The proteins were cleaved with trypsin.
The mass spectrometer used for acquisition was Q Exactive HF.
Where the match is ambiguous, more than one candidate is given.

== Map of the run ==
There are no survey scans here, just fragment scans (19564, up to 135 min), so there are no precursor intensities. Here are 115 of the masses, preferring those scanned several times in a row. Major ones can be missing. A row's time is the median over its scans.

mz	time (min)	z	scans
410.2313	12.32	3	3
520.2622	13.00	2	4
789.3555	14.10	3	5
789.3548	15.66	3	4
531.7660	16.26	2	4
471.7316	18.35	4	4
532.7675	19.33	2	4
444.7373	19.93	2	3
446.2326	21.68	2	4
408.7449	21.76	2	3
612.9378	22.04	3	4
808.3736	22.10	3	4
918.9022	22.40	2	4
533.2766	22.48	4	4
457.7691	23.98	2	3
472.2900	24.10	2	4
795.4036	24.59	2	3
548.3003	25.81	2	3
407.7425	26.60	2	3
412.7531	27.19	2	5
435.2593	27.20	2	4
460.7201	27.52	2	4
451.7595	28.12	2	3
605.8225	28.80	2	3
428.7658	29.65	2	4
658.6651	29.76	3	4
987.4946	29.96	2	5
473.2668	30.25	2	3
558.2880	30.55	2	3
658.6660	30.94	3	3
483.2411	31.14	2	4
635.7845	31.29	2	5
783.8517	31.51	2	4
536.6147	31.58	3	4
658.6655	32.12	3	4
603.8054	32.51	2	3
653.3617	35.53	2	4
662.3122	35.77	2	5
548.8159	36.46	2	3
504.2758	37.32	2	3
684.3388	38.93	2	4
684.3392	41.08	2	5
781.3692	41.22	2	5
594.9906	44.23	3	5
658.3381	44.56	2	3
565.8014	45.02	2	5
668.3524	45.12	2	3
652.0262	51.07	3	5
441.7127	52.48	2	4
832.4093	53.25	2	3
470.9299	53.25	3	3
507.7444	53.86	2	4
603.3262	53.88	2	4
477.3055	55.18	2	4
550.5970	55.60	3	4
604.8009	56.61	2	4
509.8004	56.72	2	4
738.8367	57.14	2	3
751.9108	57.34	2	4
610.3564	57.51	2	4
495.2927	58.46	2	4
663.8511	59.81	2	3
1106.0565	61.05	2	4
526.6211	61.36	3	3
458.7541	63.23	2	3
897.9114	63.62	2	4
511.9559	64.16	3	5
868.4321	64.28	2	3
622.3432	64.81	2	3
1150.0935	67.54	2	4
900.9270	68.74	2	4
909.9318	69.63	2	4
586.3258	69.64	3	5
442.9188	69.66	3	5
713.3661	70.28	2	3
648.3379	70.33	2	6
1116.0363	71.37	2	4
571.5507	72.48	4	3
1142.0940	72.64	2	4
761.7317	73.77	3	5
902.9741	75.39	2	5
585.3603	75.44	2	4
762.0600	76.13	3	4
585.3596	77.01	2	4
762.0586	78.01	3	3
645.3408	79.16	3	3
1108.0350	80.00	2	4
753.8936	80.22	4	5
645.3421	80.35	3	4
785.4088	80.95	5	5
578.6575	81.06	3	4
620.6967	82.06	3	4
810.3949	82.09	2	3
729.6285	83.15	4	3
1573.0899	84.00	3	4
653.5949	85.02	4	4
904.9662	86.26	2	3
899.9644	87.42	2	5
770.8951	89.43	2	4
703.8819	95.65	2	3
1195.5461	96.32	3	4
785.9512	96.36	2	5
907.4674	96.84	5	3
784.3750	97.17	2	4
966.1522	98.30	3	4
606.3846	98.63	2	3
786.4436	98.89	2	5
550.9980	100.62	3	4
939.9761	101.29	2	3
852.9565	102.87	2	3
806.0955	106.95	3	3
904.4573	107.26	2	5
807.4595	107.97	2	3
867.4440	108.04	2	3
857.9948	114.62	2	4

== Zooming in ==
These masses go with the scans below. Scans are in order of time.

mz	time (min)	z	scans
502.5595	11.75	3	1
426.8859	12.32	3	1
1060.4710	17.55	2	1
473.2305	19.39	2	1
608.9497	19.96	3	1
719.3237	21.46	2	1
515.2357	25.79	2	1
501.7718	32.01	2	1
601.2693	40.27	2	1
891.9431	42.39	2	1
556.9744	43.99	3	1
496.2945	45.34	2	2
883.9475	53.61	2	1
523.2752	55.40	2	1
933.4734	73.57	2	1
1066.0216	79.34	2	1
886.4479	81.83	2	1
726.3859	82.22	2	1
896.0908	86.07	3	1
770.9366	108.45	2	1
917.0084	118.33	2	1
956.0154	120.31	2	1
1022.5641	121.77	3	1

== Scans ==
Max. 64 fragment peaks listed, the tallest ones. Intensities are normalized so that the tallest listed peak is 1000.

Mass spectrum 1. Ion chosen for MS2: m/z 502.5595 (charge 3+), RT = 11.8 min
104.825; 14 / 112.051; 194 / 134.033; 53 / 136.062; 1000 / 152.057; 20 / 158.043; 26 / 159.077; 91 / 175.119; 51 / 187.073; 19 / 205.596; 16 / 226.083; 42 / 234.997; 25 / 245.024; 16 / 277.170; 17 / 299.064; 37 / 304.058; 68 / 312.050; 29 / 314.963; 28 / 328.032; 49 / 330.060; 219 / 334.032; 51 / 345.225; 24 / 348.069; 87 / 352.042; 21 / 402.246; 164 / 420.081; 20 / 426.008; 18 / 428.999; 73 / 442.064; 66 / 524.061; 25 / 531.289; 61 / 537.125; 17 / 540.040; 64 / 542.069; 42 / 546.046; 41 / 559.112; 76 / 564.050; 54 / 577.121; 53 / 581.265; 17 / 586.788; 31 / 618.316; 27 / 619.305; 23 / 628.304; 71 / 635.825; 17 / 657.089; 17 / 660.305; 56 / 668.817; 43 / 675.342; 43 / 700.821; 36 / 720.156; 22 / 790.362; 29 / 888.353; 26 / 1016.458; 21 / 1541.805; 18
Likeliest peptide: DAM[+15.9949]RPEDGSEGGIR (high)
Fragment assignments: y1 at 175.12, y3 at 345.23, y4 at 402.25, y5 at 531.29, y6 at 618.32, y7 at 675.34, y8 at 790.36, y10 at 1016.46, y11²⁺ at 586.79, y12²⁺ at 660.31, b2 at 187.07, b8 at 888.35, y12-CH4SO²⁺ at 628.30, a2 at 159.08

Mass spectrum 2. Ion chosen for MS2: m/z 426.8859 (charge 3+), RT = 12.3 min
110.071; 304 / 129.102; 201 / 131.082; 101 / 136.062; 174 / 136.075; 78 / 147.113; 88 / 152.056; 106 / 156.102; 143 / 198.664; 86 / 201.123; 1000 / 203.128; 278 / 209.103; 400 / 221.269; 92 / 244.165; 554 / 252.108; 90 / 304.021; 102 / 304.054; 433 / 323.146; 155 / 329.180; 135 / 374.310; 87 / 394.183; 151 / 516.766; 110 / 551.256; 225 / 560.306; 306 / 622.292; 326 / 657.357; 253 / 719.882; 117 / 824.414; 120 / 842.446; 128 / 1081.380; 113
Likeliest peptide: DIAHNAPSGATPK (high)
Fragment assignments: y1 at 147.11, y2 at 244.17, y6 at 560.31, y7 at 657.36, y7²⁺ at 329.18, y9 at 842.45, b5 at 551.26, b6 at 622.29, y1-H2O at 129.10, y9-H2O at 824.41, y11-H2O²⁺ at 516.77, a2 at 201.12, int. AH at 209.10, int. HN at 252.11, int. AHN at 323.15, int. AHNA at 394.18, imm(H) at 110.07

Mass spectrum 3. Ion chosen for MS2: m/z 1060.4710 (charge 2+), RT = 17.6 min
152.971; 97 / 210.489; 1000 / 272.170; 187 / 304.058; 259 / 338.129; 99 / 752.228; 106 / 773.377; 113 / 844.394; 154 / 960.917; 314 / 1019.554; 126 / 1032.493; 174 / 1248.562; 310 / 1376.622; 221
Likeliest peptide: AQPDSSSAQTDSTAGSEVEPR (fairly high)
Fragment assignments: y2 at 272.17, y7 at 773.38, y10 at 1032.49, y12 at 1248.56, y13 at 1376.62, y19²⁺ at 960.92

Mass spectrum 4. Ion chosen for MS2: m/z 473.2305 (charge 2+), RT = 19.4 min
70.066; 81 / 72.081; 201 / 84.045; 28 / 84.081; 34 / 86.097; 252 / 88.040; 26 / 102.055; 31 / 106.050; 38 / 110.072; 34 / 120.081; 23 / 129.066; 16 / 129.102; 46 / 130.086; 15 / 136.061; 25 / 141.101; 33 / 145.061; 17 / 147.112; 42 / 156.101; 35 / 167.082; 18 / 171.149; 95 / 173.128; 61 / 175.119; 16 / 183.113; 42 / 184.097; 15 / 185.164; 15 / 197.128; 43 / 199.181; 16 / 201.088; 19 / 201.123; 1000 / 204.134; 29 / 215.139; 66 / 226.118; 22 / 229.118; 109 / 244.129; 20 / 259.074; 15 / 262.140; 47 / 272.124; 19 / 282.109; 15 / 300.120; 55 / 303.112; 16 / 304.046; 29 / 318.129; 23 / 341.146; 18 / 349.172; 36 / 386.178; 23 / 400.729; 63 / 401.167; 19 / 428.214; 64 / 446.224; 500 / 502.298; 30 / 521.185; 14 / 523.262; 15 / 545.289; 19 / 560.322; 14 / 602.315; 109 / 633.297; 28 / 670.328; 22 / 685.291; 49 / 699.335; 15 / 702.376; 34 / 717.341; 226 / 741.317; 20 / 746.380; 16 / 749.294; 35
Likeliest peptide: DIDGVPSDK (high)
Fragment assignments: y1 at 147.11, y2 at 262.14, y3 at 349.17, y4 at 446.22, y5 at 545.29, y6 at 602.32, y7 at 717.34, b2 at 229.12, b4 at 401.17, y1-H2O at 129.10, y1-NH3 at 130.09, y2-H2O at 244.13, y4-H2O at 428.21, y7-H2O at 699.34, a1 at 88.04, a2 at 201.12, int. VP at 197.13, int. DGV at 272.12, int. PSD-H2O at 282.11, int. PSD at 300.12, imm(P) at 70.07, imm(V) at 72.08, imm(K-NH3) at 84.08, imm(L/I) at 86.10

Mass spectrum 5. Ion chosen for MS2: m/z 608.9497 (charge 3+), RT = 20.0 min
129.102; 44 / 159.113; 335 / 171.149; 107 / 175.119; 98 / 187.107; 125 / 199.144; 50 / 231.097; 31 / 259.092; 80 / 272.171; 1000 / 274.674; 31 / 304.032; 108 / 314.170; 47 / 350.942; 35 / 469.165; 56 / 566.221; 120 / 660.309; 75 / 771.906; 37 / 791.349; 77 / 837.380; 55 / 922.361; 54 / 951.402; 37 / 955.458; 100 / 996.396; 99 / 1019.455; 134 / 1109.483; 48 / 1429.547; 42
Likeliest peptide: KKENLSEADC[+57.0215]SGM[+15.9949]SPR (low)
Fragment assignments: y1 at 175.12, y2 at 272.17, y9 at 996.40, b2²⁺ at 129.10, b12²⁺ at 660.31

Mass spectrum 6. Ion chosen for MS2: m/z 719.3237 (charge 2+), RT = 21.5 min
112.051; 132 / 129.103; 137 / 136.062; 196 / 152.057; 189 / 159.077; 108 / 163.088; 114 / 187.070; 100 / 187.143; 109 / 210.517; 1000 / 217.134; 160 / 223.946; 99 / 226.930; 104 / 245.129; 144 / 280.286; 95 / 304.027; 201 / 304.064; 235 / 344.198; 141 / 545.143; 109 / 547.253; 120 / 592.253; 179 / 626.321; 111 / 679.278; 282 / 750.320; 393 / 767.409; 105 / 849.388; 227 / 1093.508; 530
Likeliest peptide: ASGEPFVASGGC[+57.0215]GGGK (fairly high)
Fragment assignments: y7 at 592.25, y8 at 679.28, y9 at 750.32, y10 at 849.39, y12 at 1093.51, y12²⁺ at 547.25, b2 at 159.08, y1-H2O at 129.10, int. PFV at 344.20

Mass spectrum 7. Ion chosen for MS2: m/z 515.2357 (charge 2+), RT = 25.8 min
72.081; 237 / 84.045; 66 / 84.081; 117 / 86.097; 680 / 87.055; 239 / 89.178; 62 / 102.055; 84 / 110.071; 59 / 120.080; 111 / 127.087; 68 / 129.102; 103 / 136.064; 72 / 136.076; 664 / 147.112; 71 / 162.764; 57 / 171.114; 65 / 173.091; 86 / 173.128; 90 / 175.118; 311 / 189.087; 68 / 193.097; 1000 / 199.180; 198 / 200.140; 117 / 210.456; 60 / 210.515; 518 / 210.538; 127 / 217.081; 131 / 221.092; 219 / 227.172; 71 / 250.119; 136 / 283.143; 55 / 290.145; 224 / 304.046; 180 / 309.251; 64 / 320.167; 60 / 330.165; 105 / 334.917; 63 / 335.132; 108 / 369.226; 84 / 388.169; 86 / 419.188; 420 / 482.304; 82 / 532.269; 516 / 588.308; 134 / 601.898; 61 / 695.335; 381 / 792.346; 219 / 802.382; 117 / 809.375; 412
Likeliest peptide: GYNYIEDR (high)
Fragment assignments: y1 at 175.12, y2 at 290.15, y3 at 419.19, y4 at 532.27, y5 at 695.34, y6 at 809.38, b2 at 221.09, b3 at 335.13, y6-NH3 at 792.35, a2 at 193.10, imm(E-H2O) at 84.05, imm(L/I) at 86.10, imm(N) at 87.06, imm(E) at 102.06, imm(Y) at 136.08

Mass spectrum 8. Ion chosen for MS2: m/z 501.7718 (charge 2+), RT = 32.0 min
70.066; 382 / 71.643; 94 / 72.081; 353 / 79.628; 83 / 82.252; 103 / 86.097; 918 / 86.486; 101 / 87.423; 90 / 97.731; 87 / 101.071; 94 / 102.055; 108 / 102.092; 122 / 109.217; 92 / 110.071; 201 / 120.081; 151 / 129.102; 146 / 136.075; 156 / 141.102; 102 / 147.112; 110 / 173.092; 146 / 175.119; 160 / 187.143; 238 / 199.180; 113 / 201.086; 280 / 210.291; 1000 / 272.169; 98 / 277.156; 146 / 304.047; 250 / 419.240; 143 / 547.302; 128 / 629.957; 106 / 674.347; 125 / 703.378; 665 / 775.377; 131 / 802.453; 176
Likeliest peptide: AEVGVQPFR (high)
Fragment assignments: y1 at 175.12, y3 at 419.24, y4 at 547.30, y6 at 703.38, y7 at 802.45, b2 at 201.09, a2 at 173.09, imm(P) at 70.07, imm(V) at 72.08, imm(Q) at 101.07, imm(E) at 102.06, imm(F) at 120.08

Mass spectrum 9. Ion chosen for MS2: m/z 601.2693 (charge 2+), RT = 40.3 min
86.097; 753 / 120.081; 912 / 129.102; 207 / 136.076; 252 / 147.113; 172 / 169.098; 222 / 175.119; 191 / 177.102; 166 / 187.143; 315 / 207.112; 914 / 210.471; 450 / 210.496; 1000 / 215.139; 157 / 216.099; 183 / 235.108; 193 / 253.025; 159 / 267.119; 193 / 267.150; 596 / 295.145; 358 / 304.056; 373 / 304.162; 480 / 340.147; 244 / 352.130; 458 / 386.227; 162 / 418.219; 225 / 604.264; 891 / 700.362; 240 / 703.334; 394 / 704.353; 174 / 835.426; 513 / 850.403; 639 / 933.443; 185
Likeliest peptide: GFM[+15.9949]FVGQDER (high)
Fragment assignments: y1 at 175.12, y2 at 304.16, y5 at 604.26, y6 at 703.33, y7 at 850.40, b3 at 352.13, y8-CH4SO at 933.44, a2 at 177.10, imm(F) at 120.08

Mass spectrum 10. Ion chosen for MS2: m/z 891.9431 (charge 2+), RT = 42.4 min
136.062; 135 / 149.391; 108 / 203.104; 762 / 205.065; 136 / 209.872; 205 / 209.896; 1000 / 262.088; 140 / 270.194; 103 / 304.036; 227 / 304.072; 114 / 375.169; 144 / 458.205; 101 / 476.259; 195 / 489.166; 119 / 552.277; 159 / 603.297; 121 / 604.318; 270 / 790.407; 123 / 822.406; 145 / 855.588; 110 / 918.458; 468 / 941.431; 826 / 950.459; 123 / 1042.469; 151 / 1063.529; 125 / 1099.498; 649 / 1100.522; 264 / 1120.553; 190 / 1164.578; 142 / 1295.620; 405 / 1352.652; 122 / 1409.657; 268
Likeliest peptide: ILM[+15.9949]GGPVGTPYEGGQYK (fairly high)
Fragment assignments: y5 at 552.28, y8 at 941.43, y9 at 1042.47, y10 at 1099.50, y12 at 1295.62, y13 at 1352.65, y14 at 1409.66, int. LM[+15.9949]GG at 375.17

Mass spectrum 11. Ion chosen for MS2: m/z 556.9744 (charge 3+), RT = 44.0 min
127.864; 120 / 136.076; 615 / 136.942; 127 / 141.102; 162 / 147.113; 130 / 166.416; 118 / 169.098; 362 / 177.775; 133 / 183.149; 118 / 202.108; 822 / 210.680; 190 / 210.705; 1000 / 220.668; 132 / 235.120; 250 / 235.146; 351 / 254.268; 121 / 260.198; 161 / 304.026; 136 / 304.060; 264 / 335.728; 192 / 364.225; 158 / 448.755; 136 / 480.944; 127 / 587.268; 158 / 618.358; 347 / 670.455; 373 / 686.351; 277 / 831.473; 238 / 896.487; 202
Likeliest peptide: unidentified

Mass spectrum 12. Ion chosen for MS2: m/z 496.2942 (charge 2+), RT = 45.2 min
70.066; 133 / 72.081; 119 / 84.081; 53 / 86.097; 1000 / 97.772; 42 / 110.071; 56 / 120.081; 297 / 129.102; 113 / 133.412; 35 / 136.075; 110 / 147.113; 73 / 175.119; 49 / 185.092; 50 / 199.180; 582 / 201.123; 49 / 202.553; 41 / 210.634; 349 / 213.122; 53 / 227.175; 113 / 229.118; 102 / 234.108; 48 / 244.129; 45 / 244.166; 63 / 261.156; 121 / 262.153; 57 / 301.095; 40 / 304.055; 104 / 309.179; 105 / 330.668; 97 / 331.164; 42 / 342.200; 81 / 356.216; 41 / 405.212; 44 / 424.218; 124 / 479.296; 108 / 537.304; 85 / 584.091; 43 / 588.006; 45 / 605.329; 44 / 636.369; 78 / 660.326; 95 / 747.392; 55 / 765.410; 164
Likeliest peptide: LIEVLYNK (high)
Fragment assignments: y1 at 147.11, y2 at 261.16, y3 at 424.22, y4 at 537.30, y5 at 636.37, y6 at 765.41, b2 at 227.18, b3 at 356.22, y1-H2O at 129.10, y2-NH3 at 244.13, y6-H2O at 747.39, a2 at 199.18, int. EV-CO at 201.12, int. EV at 229.12, int. IEV at 342.20, imm(V) at 72.08, imm(K-NH3) at 84.08, imm(L/I) at 86.10, imm(Y) at 136.08

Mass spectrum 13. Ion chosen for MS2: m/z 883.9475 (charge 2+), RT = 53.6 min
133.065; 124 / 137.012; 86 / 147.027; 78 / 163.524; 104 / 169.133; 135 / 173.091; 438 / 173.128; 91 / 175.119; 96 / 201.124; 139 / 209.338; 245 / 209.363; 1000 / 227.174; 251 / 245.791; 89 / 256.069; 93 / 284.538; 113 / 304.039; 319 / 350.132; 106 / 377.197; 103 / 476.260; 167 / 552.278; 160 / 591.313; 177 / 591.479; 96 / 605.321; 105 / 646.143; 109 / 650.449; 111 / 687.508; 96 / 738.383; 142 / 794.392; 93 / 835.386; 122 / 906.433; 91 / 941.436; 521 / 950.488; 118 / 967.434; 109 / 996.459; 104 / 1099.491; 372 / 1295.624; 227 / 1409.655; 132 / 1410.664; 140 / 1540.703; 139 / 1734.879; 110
Relative to scan 10, this peptide measures about 15.99 Da lighter. Shared peaks include scan 10's y5, y8, y10, y12 and y14.
Likeliest peptide: ILMGGPVGTPYEGGQYK (fairly high)
Fragment assignments: y5 at 552.28, y8 at 941.44, y10 at 1099.49, y12 at 1295.62, y14 at 1409.66, y15 at 1540.70, b2 at 227.17, int. YEG at 350.13, y14 M+1 at 1410.66

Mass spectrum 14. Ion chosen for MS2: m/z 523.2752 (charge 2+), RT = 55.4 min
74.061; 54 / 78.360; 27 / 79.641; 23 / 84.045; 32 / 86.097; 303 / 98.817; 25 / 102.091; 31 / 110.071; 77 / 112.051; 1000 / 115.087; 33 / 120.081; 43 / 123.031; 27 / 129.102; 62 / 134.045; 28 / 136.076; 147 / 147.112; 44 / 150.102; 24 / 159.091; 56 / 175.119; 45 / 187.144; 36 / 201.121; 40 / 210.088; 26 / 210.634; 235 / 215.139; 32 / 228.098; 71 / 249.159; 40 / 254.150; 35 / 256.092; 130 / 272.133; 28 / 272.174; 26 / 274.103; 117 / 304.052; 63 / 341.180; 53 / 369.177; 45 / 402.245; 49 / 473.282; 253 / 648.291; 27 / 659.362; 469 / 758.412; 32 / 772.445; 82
Likeliest peptide: DGTLWAINR (high)
Fragment assignments: y1 at 175.12, y3 at 402.25, y4 at 473.28, y5 at 659.36, y6 at 772.45, b3 at 274.10, y2-NH3 at 272.13, b3-H2O at 256.09, b4-H2O at 369.18, imm(T) at 74.06, imm(L/I) at 86.10, imm(W) at 159.09

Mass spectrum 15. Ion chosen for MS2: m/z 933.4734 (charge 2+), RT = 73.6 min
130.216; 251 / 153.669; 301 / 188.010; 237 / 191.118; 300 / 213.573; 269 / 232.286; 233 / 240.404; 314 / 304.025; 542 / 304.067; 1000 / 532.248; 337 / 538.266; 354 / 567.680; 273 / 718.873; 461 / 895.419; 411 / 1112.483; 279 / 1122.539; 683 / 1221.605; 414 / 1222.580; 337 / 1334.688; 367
Likeliest peptide: AFQNALVNLDIENNYK (fairly high)
Fragment assignments: y7 at 895.42, y9 at 1122.54, y10 at 1221.61, y11 at 1334.69, b5 at 532.25, a2 at 191.12

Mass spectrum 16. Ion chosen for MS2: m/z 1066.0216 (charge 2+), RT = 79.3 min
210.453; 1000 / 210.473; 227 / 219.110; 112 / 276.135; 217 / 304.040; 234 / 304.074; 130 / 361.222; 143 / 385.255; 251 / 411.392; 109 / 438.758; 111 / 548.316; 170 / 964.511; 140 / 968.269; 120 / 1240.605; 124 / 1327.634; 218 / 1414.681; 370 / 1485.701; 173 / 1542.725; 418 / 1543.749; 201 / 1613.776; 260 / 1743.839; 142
Likeliest peptide: FAGLEAGASSFEETSVYPLR (high)
Fragment assignments: y3 at 385.26, y4 at 548.32, y8 at 964.51, y10 at 1240.61, y11 at 1327.63, y12 at 1414.68, y13 at 1485.70, y14 at 1542.73, y15 at 1613.78, b2 at 219.11, b3 at 276.14

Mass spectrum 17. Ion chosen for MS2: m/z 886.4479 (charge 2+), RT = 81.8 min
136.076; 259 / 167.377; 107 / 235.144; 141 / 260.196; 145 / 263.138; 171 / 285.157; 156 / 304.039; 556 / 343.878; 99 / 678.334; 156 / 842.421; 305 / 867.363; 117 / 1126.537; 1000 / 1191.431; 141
Likeliest peptide: VYIGNVPFGFSSEDLK (fairly high)
Fragment assignments: y2 at 260.20, y6 at 678.33, y10 at 1126.54, b2 at 263.14, a2 at 235.14, int. IGN at 285.16, imm(Y) at 136.08

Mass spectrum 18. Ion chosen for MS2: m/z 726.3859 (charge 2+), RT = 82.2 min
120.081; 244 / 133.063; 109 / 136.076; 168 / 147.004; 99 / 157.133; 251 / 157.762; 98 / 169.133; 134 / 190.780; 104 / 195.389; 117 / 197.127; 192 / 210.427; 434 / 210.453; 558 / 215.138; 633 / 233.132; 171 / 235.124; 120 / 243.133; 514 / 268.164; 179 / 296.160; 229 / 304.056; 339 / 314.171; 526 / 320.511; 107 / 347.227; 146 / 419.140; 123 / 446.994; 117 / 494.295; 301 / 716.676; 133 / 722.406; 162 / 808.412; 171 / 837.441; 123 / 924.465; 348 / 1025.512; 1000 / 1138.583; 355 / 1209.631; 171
Likeliest peptide: ELAITSDDIFSLK (high)
Fragment assignments: y3 at 347.23, y4 at 494.30, y6 at 722.41, y7 at 837.44, y8 at 924.47, y9 at 1025.51, y11 at 1209.63, b2 at 243.13, b3 at 314.17, b3-H2O at 296.16, a2 at 215.14, int. TSDD at 419.14, imm(F) at 120.08

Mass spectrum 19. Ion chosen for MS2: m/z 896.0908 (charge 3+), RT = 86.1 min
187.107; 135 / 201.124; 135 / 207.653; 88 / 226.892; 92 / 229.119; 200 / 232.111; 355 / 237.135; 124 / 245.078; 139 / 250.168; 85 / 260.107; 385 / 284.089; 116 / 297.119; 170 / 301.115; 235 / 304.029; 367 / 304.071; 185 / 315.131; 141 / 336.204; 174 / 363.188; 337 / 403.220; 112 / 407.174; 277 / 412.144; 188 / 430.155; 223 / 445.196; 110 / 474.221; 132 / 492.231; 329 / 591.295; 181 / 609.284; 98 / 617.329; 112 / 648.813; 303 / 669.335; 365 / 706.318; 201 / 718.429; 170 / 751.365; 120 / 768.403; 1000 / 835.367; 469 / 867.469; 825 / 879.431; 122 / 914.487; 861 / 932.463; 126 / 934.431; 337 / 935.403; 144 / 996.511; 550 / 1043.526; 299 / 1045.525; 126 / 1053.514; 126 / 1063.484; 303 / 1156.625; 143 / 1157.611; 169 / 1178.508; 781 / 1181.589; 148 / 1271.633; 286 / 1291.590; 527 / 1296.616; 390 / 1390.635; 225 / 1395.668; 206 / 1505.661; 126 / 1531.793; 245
Likeliest peptide: HVVFGEVVEGQDVLDEVEDVETDK (fairly high)
Fragment assignments: y3 at 363.19, y4 at 492.23, y5 at 591.30, y6 at 706.32, y7 at 835.37, y8 at 934.43, y9 at 1063.48, y10 at 1178.51, y11 at 1291.59, y12 at 1390.64, y13 at 1505.66, b2 at 237.14, b3 at 336.20, b6 at 669.34, b7 at 768.40, b8 at 867.47, b9 at 996.51, b11 at 1181.59, b12 at 1296.62, b12²⁺ at 648.81, b13 at 1395.67, y4-H2O at 474.22, int. EV-CO at 201.12, int. EV at 229.12, int. DE at 245.08, int. EGQ-H2O at 297.12, int. GQD at 301.12, int. EGQ at 315.13, int. EGQD at 430.16

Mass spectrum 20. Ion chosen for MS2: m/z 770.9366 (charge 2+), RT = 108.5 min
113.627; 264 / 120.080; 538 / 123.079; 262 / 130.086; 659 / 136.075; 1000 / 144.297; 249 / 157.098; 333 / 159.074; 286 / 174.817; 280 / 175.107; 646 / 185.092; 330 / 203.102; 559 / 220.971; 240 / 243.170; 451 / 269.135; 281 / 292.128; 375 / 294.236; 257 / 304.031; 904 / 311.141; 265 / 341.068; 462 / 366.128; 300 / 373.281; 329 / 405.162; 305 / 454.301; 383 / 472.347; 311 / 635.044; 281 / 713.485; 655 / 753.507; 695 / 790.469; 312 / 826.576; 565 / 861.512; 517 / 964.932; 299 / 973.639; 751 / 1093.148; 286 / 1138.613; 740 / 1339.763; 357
Likeliest peptide: TTSDYFLLQVLLK (high)
Fragment assignments: y3 at 373.28, y4 at 472.35, y6 at 713.49, y7 at 826.58, y8 at 973.64, b2 at 203.10, b4 at 405.16, y1-NH3 at 130.09, y2-NH3 at 243.17, b2-H2O at 185.09, a2 at 175.11, int. SDY at 366.13, int. LLQV at 454.30, imm(F) at 120.08, imm(Y) at 136.08

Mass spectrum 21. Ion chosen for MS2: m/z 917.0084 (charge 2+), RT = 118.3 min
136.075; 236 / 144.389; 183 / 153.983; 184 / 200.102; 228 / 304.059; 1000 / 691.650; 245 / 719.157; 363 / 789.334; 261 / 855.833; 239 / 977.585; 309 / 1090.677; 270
Likeliest peptide: AQNAETGALAAVLSYILK (low)
Fragment assignments: y9 at 977.59, y10 at 1090.68, b2 at 200.10, imm(Y) at 136.08

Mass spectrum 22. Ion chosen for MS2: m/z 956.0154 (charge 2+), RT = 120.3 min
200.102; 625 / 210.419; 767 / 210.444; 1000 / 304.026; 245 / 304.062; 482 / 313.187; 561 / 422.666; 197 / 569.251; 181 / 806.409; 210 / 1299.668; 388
Likeliest peptide: AQLLWTAITDYVEIFK (low)
Fragment assignments: y11 at 1299.67, b2 at 200.10, b3 at 313.19

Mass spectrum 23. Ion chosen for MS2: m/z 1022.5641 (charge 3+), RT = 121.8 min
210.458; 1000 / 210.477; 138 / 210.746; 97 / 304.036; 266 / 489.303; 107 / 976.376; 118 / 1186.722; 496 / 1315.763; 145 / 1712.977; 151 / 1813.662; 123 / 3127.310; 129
Likeliest peptide: SDDVLLELQQVLPATQEPLLQVFGTALK (low)
Fragment assignments: y5 at 489.30, y11 at 1186.72, y12 at 1315.76, y16 at 1712.98

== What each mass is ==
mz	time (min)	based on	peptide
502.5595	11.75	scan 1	DAM[+15.9949]RPEDGSEGGIR
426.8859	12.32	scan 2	DIAHNAPSGATPK
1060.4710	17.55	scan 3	AQPDSSSAQTDSTAGSEVEPR
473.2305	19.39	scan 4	DIDGVPSDK
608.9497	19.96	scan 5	KKENLSEADC[+57.0215]SGM[+15.9949]SPR (only a guess)
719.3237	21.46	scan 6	ASGEPFVASGGC[+57.0215]GGGK
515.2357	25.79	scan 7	GYNYIEDR
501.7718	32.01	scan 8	AEVGVQPFR
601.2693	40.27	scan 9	GFM[+15.9949]FVGQDER
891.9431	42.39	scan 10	ILM[+15.9949]GGPVGTPYEGGQYK
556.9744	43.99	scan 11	unknown
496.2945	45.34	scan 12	LIEVLYNK
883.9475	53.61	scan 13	ILMGGPVGTPYEGGQYK
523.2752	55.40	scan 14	DGTLWAINR
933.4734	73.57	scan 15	AFQNALVNLDIENNYK
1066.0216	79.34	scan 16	FAGLEAGASSFEETSVYPLR
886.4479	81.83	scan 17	VYIGNVPFGFSSEDLK
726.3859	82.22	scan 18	ELAITSDDIFSLK
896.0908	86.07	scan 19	HVVFGEVVEGQDVLDEVEDVETDK
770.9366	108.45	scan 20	TTSDYFLLQVLLK
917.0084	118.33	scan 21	AQNAETGALAAVLSYILK (uncertain)
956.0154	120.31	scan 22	AQLLWTAITDYVEIFK (uncertain)
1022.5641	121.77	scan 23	SDDVLLELQQVLPATQEPLLQVFGTALK (uncertain)